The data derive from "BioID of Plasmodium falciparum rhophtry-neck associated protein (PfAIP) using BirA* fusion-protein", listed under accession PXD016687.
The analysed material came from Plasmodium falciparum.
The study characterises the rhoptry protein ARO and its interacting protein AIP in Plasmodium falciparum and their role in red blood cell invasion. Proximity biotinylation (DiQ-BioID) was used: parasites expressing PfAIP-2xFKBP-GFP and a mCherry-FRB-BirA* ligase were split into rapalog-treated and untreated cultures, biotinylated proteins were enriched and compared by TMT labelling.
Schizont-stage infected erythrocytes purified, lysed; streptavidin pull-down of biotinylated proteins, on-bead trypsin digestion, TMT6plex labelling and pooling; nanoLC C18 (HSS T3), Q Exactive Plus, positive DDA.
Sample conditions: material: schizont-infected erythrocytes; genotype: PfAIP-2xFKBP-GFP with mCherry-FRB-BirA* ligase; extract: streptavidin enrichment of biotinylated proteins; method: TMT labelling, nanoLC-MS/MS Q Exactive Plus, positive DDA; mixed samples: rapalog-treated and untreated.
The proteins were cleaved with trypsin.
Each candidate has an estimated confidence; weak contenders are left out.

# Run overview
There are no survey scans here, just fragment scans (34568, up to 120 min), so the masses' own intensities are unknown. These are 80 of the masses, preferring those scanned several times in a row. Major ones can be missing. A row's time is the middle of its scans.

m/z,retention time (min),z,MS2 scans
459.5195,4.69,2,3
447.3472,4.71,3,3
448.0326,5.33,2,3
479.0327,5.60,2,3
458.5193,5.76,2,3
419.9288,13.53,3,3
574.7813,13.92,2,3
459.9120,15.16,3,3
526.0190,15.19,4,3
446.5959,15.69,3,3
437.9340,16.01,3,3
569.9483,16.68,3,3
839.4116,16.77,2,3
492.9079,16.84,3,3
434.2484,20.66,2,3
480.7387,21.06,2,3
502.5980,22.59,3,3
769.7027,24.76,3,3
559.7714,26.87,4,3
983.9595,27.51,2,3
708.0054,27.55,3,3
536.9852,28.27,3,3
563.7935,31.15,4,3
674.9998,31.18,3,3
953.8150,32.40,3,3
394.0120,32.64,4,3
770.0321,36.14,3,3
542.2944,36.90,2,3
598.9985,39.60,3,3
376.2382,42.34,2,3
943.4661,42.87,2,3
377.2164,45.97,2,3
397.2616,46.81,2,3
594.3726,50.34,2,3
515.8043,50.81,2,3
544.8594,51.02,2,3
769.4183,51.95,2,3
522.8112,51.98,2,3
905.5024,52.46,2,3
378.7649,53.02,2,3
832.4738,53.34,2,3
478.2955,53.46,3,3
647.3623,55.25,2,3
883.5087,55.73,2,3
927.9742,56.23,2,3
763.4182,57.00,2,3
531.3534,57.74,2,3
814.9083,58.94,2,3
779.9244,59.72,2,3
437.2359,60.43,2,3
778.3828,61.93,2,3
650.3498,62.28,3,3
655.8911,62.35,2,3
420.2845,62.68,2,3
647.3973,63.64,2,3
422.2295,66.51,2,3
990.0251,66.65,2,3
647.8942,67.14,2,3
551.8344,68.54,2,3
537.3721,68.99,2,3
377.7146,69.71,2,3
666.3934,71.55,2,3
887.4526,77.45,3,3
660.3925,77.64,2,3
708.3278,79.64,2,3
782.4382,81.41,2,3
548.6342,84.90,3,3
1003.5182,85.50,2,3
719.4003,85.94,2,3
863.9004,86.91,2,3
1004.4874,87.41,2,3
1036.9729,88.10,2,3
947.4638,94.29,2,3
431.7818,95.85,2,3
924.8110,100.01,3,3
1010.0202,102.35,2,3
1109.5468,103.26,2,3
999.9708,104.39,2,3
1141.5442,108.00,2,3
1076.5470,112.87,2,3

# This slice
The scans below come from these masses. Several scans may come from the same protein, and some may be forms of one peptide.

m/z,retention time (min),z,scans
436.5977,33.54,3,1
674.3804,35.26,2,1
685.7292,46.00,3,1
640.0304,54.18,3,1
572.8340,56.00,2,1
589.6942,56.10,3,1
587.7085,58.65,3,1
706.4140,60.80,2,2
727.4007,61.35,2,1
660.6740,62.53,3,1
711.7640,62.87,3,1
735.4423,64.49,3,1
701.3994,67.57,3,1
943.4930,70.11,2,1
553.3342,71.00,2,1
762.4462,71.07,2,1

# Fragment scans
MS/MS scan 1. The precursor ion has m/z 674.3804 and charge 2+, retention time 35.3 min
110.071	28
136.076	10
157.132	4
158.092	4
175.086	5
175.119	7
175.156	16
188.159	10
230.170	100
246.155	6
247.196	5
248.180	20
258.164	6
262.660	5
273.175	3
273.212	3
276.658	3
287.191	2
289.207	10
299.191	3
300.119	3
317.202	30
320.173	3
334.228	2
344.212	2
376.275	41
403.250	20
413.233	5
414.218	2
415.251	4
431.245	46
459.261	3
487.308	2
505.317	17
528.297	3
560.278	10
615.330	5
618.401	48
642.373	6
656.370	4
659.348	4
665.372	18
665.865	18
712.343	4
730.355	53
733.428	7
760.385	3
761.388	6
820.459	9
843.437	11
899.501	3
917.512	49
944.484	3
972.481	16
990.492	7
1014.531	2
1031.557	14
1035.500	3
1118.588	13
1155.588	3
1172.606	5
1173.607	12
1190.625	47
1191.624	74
What each peak is: 376.28 is y1 +K(tmt), 505.32 is y2 +E, 618.40 is y3 +L, 733.43 is y4 +D, 820.46 is y5 +S, 917.51 is y6 +P, 459.26 is y6^2, 1031.56 is y7 +N, 317.20 is b1 +(tmt)-S, 431.25 is b2 +N, 528.30 is b3 +P, 615.33 is b4 +S, 730.36 is b5 +D, 843.44 is b6 +L, 972.48 is b7 +E, 487.31 is y2-H2O, 899.50 is y6-H2O, 1014.53 is y7-NH3, 413.23 is b2-H2O, 414.22 is b2-NH3, 712.34 is b5-H2O, 289.21 is a1, 403.25 is a2, 944.48 is a7, 665.37 is parent-H2O^2, 665.87 is parent-NH3^2, 300.12 is int(PSD), 230.17 is tag ion
Putative peptide: (tmt)-SNPSDLEK(tmt)
Confidence in the match: 0.99
Other candidates: none close
Protein: 40S ribosomal protein S7 (PF3D7_1302800, Q8IET7)

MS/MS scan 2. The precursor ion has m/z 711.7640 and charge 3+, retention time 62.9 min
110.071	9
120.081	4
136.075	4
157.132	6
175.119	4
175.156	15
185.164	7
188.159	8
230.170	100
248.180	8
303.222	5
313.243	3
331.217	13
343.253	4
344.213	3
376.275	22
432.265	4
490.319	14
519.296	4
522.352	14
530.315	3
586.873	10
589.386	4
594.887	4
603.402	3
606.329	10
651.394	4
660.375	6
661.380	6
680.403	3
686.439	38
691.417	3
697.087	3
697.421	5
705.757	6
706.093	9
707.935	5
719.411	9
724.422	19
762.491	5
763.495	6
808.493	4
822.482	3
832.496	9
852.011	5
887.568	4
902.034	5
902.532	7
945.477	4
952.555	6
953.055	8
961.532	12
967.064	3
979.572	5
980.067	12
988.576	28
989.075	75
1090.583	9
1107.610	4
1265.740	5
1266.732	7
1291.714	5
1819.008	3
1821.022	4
What each peak is: 376.28 is y1 +K(tmt), 490.32 is y2 +N, 589.39 is y3 +V, 686.44 is y4 +P, 522.35 is y5^2 +K(tmt), 586.87 is y6^2 +E, 651.39 is y7^2 +E, 707.94 is y8^2 +L, 902.03 is y12^2, 331.22 is b1 +(tmt)-T, 432.27 is b2 +T, 519.30 is b3 +S, 606.33 is b4 +S, 719.41 is b5 +I, 832.50 is b6 +L, 961.53 is b7 +E, 1090.58 is b8 +E, 724.42 is b9^2 +K(tmt), 822.48 is b11^2 +PV, 303.22 is a1, 691.42 is a5, 705.76 is parent-H2O^3, 706.09 is parent-NH3^3, 230.17 is tag ion, 902.53 is y12^2 iso1
Putative peptide: (tmt)-TTSSILEEK(tmt)PVNK(tmt)
Confidence in the match: 0.99
Other candidates: none close
Protein: PRE-binding protein (PF3D7_1011800, Q8IJS7)

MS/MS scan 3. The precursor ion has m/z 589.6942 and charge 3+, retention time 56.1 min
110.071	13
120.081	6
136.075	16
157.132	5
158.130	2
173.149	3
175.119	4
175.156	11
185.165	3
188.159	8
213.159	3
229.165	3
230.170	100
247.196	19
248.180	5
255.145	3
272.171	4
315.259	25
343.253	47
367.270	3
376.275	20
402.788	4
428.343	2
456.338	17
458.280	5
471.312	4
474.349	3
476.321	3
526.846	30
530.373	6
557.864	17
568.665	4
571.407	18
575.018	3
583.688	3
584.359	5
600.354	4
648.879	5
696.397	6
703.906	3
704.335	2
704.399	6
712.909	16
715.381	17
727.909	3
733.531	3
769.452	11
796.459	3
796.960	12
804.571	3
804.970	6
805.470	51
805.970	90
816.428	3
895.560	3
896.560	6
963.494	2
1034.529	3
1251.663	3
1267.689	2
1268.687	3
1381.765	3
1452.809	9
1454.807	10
What each peak is: 376.28 is y1 +K(tmt), 733.53 is y2 +K(tmt), 367.27 is y2^2, 804.57 is y3 +A, 402.79 is y3^2, 476.32 is y4^2 +F, 526.85 is y5^2 +T, 584.36 is y6^2 +D, 648.88 is y7^2 +E, 712.91 is y8^2 +Q, 343.25 is b1 +(tmt)-I, 471.31 is b2 +Q, 600.35 is b3 +E, 715.38 is b4 +D, 816.43 is b5 +T, 963.49 is b6 +F, 1034.53 is b7 +A, 696.40 is b8^2 +K(tmt), 703.91 is y8-H2O^2, 704.40 is y8-NH3^2, 315.26 is a1, 583.69 is parent-H2O^3, 120.08 is imm(F), 230.17 is tag ion
Putative peptide: (tmt)-IQEDTFAK(tmt)K(tmt)
Confidence in the match: 0.99
Other candidates: none close
Protein: PRE-binding protein (PF3D7_1011800, Q8IJS7)

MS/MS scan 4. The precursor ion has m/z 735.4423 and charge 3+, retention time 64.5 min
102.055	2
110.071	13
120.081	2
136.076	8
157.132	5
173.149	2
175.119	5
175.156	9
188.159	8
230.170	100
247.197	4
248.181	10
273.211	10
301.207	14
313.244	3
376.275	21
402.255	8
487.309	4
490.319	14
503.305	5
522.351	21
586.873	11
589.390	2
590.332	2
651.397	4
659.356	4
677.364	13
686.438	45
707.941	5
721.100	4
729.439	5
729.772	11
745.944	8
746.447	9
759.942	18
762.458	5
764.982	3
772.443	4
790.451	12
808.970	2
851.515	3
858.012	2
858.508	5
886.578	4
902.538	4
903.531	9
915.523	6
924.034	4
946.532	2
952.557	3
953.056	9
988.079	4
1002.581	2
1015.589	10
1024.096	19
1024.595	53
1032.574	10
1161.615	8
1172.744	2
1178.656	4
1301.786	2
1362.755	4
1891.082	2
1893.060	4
Compared with scan 2, this peptide measures about 71.03 Da heavier. Recurring here: that scan's y1, y2, y3, y4, y5^2, y6^2, y7^2 and y8^2. Moved by the same mass: scan 2's b1 to 402.26 (b2 here), b2 to 503.31 (b3 here), b3 to 590.33 (b4 here), b4 to 677.36 (b5 here), b5 to 790.45 (b6 here).
What each peak is: 376.28 is y1 +K(tmt), 490.32 is y2 +N, 589.39 is y3 +V, 686.44 is y4 +P, 522.35 is y5^2 +K(tmt), 1172.74 is y6 +E, 586.87 is y6^2, 1301.79 is y7 +E, 651.40 is y7^2, 707.94 is y8^2 +L, 851.52 is y11^2 +SSI, 952.56 is y13^2 +TT, 301.21 is b1 +(tmt)-A, 402.26 is b2 +T, 503.31 is b3 +T, 590.33 is b4 +S, 677.36 is b5 +S, 790.45 is b6 +I, 903.53 is b7 +L, 1032.57 is b8 +E, 1161.62 is b9 +E, 759.94 is b10^2 +K(tmt), 858.01 is b12^2 +PV, 659.36 is b5-H2O, 772.44 is b6-H2O, 273.21 is a1, 762.46 is a6, 729.44 is parent-H2O^3, 729.77 is parent-NH3^3, 487.31 is int(EK(tmt)), 102.06 is imm(E), 230.17 is tag ion
Putative peptide: (tmt)-ATTSSILEEK(tmt)PVNK(tmt)
Confidence in the match: 0.99
Other candidates: none close
Protein: PRE-binding protein (PF3D7_1011800, Q8IJS7)

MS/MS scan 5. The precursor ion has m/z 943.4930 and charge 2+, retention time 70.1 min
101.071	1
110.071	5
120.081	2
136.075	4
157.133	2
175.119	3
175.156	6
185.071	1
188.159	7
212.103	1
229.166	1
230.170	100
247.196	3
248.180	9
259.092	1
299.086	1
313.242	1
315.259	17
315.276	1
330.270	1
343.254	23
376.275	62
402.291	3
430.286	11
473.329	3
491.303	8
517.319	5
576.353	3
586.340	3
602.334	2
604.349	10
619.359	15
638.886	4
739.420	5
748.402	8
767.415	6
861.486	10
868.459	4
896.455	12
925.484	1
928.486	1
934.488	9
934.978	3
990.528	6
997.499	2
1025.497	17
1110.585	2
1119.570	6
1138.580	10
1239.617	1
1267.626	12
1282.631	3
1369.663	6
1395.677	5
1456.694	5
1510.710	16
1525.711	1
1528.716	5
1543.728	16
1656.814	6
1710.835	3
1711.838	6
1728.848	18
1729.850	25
What each peak is: 376.28 is y1 +K(tmt), 491.30 is y2 +D, 619.36 is y3 +Q, 748.40 is y4 +E, 861.49 is y5 +L, 990.53 is y6 +E, 1119.57 is y7 +E, 1282.63 is y8 +Y, 1369.66 is y9 +S, 1456.69 is y10 +S, 1543.73 is y11 +S, 343.25 is b1 +(tmt)-I, 430.29 is b2 +S, 517.32 is b3 +S, 604.35 is b4 +S, 767.42 is b5 +Y, 896.46 is b6 +E, 1025.50 is b7 +E, 1138.58 is b8 +L, 1267.63 is b9 +E, 1395.68 is b10 +Q, 1510.71 is b11 +D, 602.33 is y3-NH3, 1525.71 is y11-H2O, 586.34 is b4-H2O, 315.26 is a1, 402.29 is a2, 576.35 is a4, 739.42 is a5, 868.46 is a6, 997.50 is a7, 1110.59 is a8, 934.49 is parent-H2O^2, 934.98 is parent-NH3^2, 259.09 is int(EE), 101.07 is imm(Q), 136.08 is imm(Y), 230.17 is tag ion
Putative peptide: (tmt)-ISSSYEELEQDK(tmt)
Confidence in the match: 0.99
Other candidates: none close
Protein: 26S proteasome regulatory subunit RPN6 (PF3D7_1402300, Q8IM66)

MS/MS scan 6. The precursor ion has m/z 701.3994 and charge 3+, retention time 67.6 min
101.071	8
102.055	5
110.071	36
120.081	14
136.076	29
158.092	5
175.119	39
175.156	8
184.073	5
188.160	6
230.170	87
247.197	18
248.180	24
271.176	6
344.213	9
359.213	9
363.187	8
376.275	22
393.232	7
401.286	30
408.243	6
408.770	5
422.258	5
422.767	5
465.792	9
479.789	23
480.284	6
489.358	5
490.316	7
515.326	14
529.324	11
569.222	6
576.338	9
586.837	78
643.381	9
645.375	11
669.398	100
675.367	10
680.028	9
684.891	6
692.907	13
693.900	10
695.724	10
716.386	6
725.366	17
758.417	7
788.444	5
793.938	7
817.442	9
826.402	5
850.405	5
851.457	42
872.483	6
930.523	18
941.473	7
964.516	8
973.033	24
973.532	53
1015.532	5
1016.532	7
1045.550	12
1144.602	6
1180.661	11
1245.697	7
What each peak is: 175.12 is y1 +R, 401.29 is y3 +II, 716.39 is y6 +EAD, 817.44 is y7 +T, 930.52 is y8 +I, 1045.55 is y9 +D, 1144.60 is y10 +V, 872.48 is y13^2 +K(tmt)QN, 359.21 is b1 +(tmt)-E, 422.77 is b3^2 +K(tmt)Q, 479.79 is b4^2 +N, 529.32 is b5^2 +V, 586.84 is b6^2 +D, 643.38 is b7^2 +I, 693.90 is b8^2 +T, 758.42 is b9^2 +E, 793.94 is b10^2 +A, 851.46 is b11^2 +D, 158.09 is y1-NH3, 271.18 is y2-NH3, 684.89 is b8-H2O^2, 695.72 is parent-NH3^3, 101.07 is imm(Q), 102.06 is imm(E), 230.17 is tag ion
Putative peptide: (tmt)-EK(tmt)QNVDITEADIIR
Confidence in the match: 0.99
Other candidates: none close
Protein: PRE-binding protein (PF3D7_1011800, Q8IJS7)

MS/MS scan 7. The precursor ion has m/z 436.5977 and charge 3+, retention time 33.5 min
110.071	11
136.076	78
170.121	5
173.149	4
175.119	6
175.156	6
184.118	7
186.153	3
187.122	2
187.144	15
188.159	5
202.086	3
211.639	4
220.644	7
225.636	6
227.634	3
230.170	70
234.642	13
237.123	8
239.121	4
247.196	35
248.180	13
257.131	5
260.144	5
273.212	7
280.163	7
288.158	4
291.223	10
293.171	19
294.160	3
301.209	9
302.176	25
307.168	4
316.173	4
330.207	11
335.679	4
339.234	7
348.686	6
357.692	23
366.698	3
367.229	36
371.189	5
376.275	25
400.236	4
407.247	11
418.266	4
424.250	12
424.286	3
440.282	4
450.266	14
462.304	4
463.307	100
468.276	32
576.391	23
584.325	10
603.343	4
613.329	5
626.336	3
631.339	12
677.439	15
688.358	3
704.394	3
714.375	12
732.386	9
What each peak is: 376.28 is y1 +K(tmt), 463.31 is y2 +S, 576.39 is y3 +I, 677.44 is y4 +T, 367.23 is b1 +(tmt)-H, 184.12 is b1^2, 468.28 is b2 +T, 234.64 is b2^2, 631.34 is b3 +Y, 316.17 is b3^2, 732.39 is b4 +T, 366.70 is b4^2, 450.27 is b2-H2O, 225.64 is b2-H2O^2, 613.33 is b3-H2O, 307.17 is b3-H2O^2, 714.38 is b4-H2O, 357.69 is b4-H2O^2, 339.23 is a1, 440.28 is a2, 603.34 is a3, 704.39 is a4, 110.07 is imm(H), 136.08 is imm(Y), 230.17 is tag ion
Putative peptide: (tmt)-HTYTISK(tmt)
Confidence in the match: 0.90
Other candidates: none close
Protein: Zinc finger protein, putative (PF3D7_1008100, Q8IJW2)

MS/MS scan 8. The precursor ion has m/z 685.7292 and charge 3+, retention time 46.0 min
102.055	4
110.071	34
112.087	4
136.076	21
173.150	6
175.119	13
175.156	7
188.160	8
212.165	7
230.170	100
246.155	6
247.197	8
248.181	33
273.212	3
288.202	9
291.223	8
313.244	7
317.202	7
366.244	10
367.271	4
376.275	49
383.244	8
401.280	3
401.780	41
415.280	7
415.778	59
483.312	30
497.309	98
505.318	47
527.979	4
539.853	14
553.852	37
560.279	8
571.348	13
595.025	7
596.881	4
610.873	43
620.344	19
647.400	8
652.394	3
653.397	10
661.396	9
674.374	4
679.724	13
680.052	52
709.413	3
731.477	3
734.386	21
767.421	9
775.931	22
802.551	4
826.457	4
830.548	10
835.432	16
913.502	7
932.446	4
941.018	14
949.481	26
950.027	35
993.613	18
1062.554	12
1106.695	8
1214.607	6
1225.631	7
What each peak is: 376.28 is y1 +K(tmt), 505.32 is y2 +E, 620.34 is y3 +D, 734.39 is y4 +N, 835.43 is y5 +T, 949.48 is y6 +N, 1062.55 is y7 +I, 1225.63 is y8 +Y, 317.20 is b1 +(tmt)-S, 731.48 is b3 +K(tmt)G, 366.24 is b3^2, 830.55 is b4 +V, 415.78 is b4^2, 993.61 is b5 +Y, 497.31 is b5^2, 1106.70 is b6 +I, 553.85 is b6^2, 610.87 is b7^2 +N, 661.40 is b8^2 +T, 775.93 is b10^2 +ND, 932.45 is y6-NH3, 652.39 is b8-H2O^2, 709.41 is b9-H2O^2, 767.42 is b10-NH3^2, 802.55 is a4, 679.72 is parent-H2O^3, 680.05 is parent-NH3^3, 102.06 is imm(E), 136.08 is imm(Y), 230.17 is tag ion
Putative peptide: (tmt)-SK(tmt)GVYINTNDEK(tmt)
Confidence in the match: 0.99
Other candidates: none close
Protein: PRE-binding protein (PF3D7_1011800, Q8IJS7)

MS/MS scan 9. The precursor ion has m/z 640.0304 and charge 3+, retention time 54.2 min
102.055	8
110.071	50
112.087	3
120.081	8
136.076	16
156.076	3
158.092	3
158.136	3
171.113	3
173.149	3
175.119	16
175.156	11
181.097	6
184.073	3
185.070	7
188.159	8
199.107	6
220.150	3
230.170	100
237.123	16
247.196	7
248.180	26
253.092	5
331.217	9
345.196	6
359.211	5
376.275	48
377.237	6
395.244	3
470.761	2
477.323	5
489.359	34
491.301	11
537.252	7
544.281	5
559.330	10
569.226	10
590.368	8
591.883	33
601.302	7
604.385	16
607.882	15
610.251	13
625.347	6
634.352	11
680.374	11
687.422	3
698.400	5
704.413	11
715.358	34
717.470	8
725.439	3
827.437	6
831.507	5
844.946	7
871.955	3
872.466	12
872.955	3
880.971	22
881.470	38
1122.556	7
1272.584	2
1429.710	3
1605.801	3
What each peak is: 376.28 is y1 +K(tmt), 489.36 is y2 +L, 604.39 is y3 +D, 717.47 is y4 +I, 831.51 is y5 +N, 680.37 is y9^2, 331.22 is b1 +(tmt)-T, 559.33 is b3 +LN(deam), 544.28 is b7^2, 601.30 is b8^2 +N, 1429.71 is b10 +ID, 715.36 is b10^2, 698.40 is b4-NH3, 827.44 is b5-NH3, 634.35 is parent-NH3^3, 102.06 is imm(E), 112.09 is imm(R-NH3), 230.17 is tag ion
Putative peptide: (tmt)-TLN(deam)RENENIDLK(tmt)
Confidence in the match: 0.98
Other candidates: none close
Protein: 26S proteasome regulatory subunit RPN6 (PF3D7_1402300, Q8IM66)

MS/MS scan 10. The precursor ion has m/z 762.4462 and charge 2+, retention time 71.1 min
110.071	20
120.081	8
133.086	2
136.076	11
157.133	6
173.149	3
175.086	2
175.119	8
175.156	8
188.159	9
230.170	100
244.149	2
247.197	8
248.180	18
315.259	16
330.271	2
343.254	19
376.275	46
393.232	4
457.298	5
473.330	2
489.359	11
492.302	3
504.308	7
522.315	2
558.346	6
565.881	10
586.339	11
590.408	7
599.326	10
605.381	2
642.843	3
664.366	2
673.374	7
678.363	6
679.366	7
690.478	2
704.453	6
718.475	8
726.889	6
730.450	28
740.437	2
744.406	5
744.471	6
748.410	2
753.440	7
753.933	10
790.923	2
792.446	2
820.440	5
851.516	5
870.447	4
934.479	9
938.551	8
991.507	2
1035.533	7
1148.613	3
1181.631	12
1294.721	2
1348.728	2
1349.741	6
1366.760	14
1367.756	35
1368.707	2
What each peak is: 376.28 is y1 +K(tmt), 489.36 is y2 +I, 590.41 is y3 +T, 704.45 is y4 +N, 851.52 is y5 +F, 938.55 is y6 +S, 1181.63 is y8 +NE, 343.25 is b1 +(tmt)-I, 457.30 is b2 +N, 586.34 is b3 +E, 673.37 is b4 +S, 820.44 is b5 +F, 934.48 is b6 +N, 1035.53 is b7 +T, 1148.61 is b8 +I, 315.26 is a1, 558.35 is a3, 792.45 is a5, 753.44 is parent-H2O^2, 753.93 is parent-NH3^2, 120.08 is imm(F), 230.17 is tag ion
Putative peptide: (tmt)-INESFNTIK(tmt)
Confidence in the match: 0.99
Other candidates: none close
Protein: glutamate synthase (NADH) (PF3D7_1435300, Q8ILB1)

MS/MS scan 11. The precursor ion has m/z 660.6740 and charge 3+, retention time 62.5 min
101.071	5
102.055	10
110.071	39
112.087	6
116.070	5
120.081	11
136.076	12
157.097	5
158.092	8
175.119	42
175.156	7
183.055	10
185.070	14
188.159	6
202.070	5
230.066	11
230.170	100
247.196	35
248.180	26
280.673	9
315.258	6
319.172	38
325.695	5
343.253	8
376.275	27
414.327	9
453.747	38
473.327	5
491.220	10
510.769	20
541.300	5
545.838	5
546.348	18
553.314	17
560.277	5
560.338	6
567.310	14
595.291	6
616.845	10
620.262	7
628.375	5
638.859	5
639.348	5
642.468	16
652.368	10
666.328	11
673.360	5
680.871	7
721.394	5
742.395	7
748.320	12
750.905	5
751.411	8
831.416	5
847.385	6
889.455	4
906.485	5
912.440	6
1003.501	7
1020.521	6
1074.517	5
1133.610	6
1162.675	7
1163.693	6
What each peak is: 175.12 is y1 +R, 319.17 is y3 +GS, 491.22 is y5 +GN(deam), 620.26 is y6 +E, 748.32 is y7 +Q, 847.39 is y8 +V, 1074.52 is y10 +NL, 906.49 is b5, 453.75 is b5^2, 1020.52 is b6 +N, 510.77 is b6^2, 1133.61 is b7 +L, 567.31 is b7^2, 616.85 is b8^2 +V, 680.87 is b9^2 +Q, 831.42 is b12^2 +EGN(deam), 158.09 is y1-NH3, 889.46 is b5-NH3, 1003.50 is b6-NH3, 101.07 is imm(Q), 102.06 is imm(E), 112.09 is imm(R-NH3), 136.08 is imm(Y), 230.17 is tag ion
Putative peptide: (tmt)-YRELDNLVQEGN(deam)GSR
Confidence in the match: 0.99
Other candidates: none close
Protein: Chloroquine resistance transporter (CRT, Q9N623)

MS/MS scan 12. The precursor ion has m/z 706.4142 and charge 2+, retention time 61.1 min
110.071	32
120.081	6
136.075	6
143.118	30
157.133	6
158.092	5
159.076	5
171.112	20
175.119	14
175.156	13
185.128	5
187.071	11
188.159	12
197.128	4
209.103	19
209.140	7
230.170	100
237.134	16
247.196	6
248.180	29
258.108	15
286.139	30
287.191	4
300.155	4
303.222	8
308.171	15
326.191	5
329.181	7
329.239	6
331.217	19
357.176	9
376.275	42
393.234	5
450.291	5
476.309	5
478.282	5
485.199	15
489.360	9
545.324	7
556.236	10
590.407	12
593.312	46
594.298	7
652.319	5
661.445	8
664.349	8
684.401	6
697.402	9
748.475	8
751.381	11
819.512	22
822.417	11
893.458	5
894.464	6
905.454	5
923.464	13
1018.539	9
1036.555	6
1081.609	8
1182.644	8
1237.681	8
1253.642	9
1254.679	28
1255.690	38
What each peak is: 376.28 is y1 +K(tmt), 489.36 is y2 +I, 590.41 is y3 +T, 661.45 is y4 +A, 748.48 is y5 +S, 819.51 is y6 +A, 1081.61 is y8 +FD, 331.22 is b1 +(tmt)-T, 478.28 is b2 +F, 593.31 is b3 +D, 664.35 is b4 +A, 751.38 is b5 +S, 822.42 is b6 +A, 923.46 is b7 +T, 1036.56 is b8 +I, 905.45 is b7-H2O, 1018.54 is b8-H2O, 303.22 is a1, 450.29 is a2, 697.40 is parent-H2O^2, 120.08 is imm(F), 230.17 is tag ion
Putative peptide: (tmt)-TFDASATIK(tmt)
Confidence in the match: 0.99
Other candidates: none close
Protein: PRE-binding protein (PF3D7_1011800, Q8IJS7)

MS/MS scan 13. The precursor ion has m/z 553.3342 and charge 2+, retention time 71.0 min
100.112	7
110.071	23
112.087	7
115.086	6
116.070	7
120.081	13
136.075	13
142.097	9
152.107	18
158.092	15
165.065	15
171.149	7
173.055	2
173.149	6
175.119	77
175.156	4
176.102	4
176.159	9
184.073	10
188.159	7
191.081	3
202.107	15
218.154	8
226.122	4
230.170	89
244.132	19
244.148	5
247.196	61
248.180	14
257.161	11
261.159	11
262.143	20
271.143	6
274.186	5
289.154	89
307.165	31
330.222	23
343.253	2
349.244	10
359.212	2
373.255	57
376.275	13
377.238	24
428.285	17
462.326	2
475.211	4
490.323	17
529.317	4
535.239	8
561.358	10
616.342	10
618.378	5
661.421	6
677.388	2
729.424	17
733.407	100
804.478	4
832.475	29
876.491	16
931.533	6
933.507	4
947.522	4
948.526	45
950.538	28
What each peak is: 175.12 is y1 +R, 274.19 is y2 +V, 373.26 is y3 +V, 616.34 is y6 +AGD, 729.42 is y7 +L, 377.24 is b1 +(tmt)-F, 490.32 is b2 +L, 561.36 is b3 +A, 618.38 is b4 +G, 733.41 is b5 +D, 832.48 is b6 +V, 158.09 is y1-NH3, 257.16 is y2-NH3, 349.24 is a1, 462.33 is a2, 804.48 is a6, 112.09 is imm(R-NH3), 120.08 is imm(F), 230.17 is tag ion
Putative peptide: (tmt)-FLAGDVVR
Confidence in the match: 0.99
Other candidates: none close
Protein: Chloroquine resistance transporter (CRT, Q9N623)

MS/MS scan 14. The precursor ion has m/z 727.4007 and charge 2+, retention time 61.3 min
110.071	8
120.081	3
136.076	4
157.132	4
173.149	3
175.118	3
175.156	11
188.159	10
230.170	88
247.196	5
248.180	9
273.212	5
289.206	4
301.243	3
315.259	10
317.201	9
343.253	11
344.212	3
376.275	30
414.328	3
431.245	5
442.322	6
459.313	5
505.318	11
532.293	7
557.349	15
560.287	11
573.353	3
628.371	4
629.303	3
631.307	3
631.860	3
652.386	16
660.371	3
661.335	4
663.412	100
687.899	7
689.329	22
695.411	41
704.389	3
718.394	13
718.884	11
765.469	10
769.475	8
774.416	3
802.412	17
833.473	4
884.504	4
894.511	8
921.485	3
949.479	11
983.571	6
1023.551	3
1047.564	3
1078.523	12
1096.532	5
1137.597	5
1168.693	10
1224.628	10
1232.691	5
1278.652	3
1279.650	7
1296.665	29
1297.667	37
What each peak is: 376.28 is y1 +K(tmt), 505.32 is y2 +E, 652.39 is y3 +F, 765.47 is y4 +L, 894.51 is y5 +E, 1023.55 is y6 +E, 1137.60 is y7 +N, 317.20 is b1 +(tmt)-S, 431.25 is b2 +N, 560.29 is b3 +E, 689.33 is b4 +E, 802.41 is b5 +L, 949.48 is b6 +F, 1078.52 is b7 +E, 289.21 is a1, 532.29 is a3, 661.34 is a4, 774.42 is a5, 921.49 is a6, 718.39 is parent-H2O^2, 718.88 is parent-NH3^2, 120.08 is imm(F), 230.17 is tag ion
Putative peptide: (tmt)-SNEELFEK(tmt)
Confidence in the match: 0.99
Other candidates: none close
Protein: 26S proteasome regulatory subunit RPN6 (PF3D7_1402300, Q8IM66)

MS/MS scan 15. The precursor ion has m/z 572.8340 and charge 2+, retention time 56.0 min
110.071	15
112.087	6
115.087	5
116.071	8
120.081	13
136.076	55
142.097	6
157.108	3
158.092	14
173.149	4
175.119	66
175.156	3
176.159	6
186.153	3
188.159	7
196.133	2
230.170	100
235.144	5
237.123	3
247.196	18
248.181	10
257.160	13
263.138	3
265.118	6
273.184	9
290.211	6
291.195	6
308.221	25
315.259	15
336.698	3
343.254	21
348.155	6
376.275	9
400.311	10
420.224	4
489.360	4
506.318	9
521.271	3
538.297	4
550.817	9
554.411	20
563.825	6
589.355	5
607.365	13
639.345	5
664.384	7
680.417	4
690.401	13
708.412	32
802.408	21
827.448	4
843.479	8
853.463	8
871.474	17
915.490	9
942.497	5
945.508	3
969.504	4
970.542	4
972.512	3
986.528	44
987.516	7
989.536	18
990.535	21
What each peak is: 175.12 is y1 +R, 538.30 is y4 +TYV, 639.35 is y5 +T, 802.41 is y6 +Y, 343.25 is b1 +(tmt)-I, 506.32 is b2 +Y, 607.37 is b3 +T, 708.41 is b4 +T, 871.47 is b5 +Y, 970.54 is b6 +V, 157.11 is y1-H2O, 158.09 is y1-NH3, 257.16 is y2-NH3, 420.22 is y3-NH3, 521.27 is y4-NH3, 589.36 is b3-H2O, 690.40 is b4-H2O, 853.46 is b5-H2O, 315.26 is a1, 680.42 is a4, 843.48 is a5, 563.83 is parent-H2O^2, 235.14 is int(YV-CO), 237.12 is int(YT-CO), 263.14 is int(YV), 265.12 is int(YT), 112.09 is imm(R-NH3), 136.08 is imm(Y), 230.17 is tag ion
Putative peptide: (tmt)-IYTTYVR
Confidence in the match: 0.99
Other candidates: none close
Protein: 40S ribosomal protein S7 (PF3D7_1302800, Q8IET7)

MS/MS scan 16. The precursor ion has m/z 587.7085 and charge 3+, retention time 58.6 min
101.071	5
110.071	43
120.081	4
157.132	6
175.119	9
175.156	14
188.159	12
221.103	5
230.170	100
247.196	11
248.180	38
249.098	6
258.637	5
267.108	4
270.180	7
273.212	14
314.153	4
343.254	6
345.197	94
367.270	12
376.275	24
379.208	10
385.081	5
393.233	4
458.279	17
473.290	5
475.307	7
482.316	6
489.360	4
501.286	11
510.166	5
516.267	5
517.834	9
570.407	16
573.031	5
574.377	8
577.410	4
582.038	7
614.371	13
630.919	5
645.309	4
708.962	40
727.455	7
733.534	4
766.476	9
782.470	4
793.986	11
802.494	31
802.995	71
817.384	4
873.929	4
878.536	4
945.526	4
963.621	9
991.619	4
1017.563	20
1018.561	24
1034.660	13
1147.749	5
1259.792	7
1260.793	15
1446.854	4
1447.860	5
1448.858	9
What each peak is: 376.28 is y1 +K(tmt), 733.53 is y2 +K(tmt), 367.27 is y2^2, 963.62 is y4 +TE, 482.32 is y4^2, 1034.66 is y5 +A, 517.83 is y5^2, 1147.75 is y6 +I, 574.38 is y6^2, 630.92 is y7^2 +I, 708.96 is y9^2 +GV, 345.20 is b1 +(tmt)-N(deam), 501.29 is b3 +GV, 614.37 is b4 +I, 727.46 is b5 +I, 473.29 is a3, 582.04 is parent-NH3^3, 270.18 is int(GVI), 230.17 is tag ion
Putative peptide: (tmt)-N(deam)GVIIATEK(tmt)K(tmt)
Confidence in the match: 0.99
Other candidates: none close
Protein: Proteasome subunit alpha type-2 (PF3D7_0608500, C6KST3)

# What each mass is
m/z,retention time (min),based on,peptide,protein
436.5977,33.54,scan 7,(tmt)-HTYTISK(tmt),"Zinc finger protein, putative (Q8IJW2)"
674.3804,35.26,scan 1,(tmt)-SNPSDLEK(tmt),40S ribosomal protein S7 (Q8IET7)
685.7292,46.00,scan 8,(tmt)-SK(tmt)GVYINTNDEK(tmt),PRE-binding protein (Q8IJS7)
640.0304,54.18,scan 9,(tmt)-TLN(deam)RENENIDLK(tmt),26S proteasome regulatory subunit RPN6 (Q8IM66)
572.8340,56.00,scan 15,(tmt)-IYTTYVR,40S ribosomal protein S7 (Q8IET7)
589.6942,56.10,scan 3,(tmt)-IQEDTFAK(tmt)K(tmt),PRE-binding protein (Q8IJS7)
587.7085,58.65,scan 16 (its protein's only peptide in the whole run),(tmt)-N(deam)GVIIATEK(tmt)K(tmt),Proteasome subunit alpha type-2 (C6KST3) (rests on one peptide)
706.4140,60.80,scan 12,(tmt)-TFDASATIK(tmt),PRE-binding protein (Q8IJS7)
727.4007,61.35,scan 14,(tmt)-SNEELFEK(tmt),26S proteasome regulatory subunit RPN6 (Q8IM66)
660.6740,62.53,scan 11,(tmt)-YRELDNLVQEGN(deam)GSR,CRT
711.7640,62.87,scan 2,(tmt)-TTSSILEEK(tmt)PVNK(tmt),PRE-binding protein (Q8IJS7)
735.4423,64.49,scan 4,(tmt)-ATTSSILEEK(tmt)PVNK(tmt),PRE-binding protein (Q8IJS7)
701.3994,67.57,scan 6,(tmt)-EK(tmt)QNVDITEADIIR,PRE-binding protein (Q8IJS7)
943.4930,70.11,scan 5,(tmt)-ISSSYEELEQDK(tmt),26S proteasome regulatory subunit RPN6 (Q8IM66)
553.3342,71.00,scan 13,(tmt)-FLAGDVVR,CRT
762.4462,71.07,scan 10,(tmt)-INESFNTIK(tmt),glutamate synthase (NADH) (Q8ILB1)

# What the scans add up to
- Scans 1 and 15: 2 peptides of 40S ribosomal protein S7 (PF3D7_1302800, Q8IET7). These scans cover residues 11-18 and 68-74 of its 194 residues.
- Scans 2, 3, 4, 6, 8 and 12: 6 peptides of PRE-binding protein (PF3D7_1011800, Q8IJS7). These scans cover residues 5-18, 415-428, 634-642, 901-909 and 1006-1017 of its 1139 residues.
- Scans 5, 9 and 14: 3 peptides of 26S proteasome regulatory subunit RPN6 (PF3D7_1402300, Q8IM66). These scans cover residues 61-68, 363-374 and 411-422 of its 666 residues.
- Scans 11 and 13: 2 peptides of Chloroquine resistance transporter (CRT, Q9N623). These scans cover residues 20-34 and 364-371 of its 424 residues.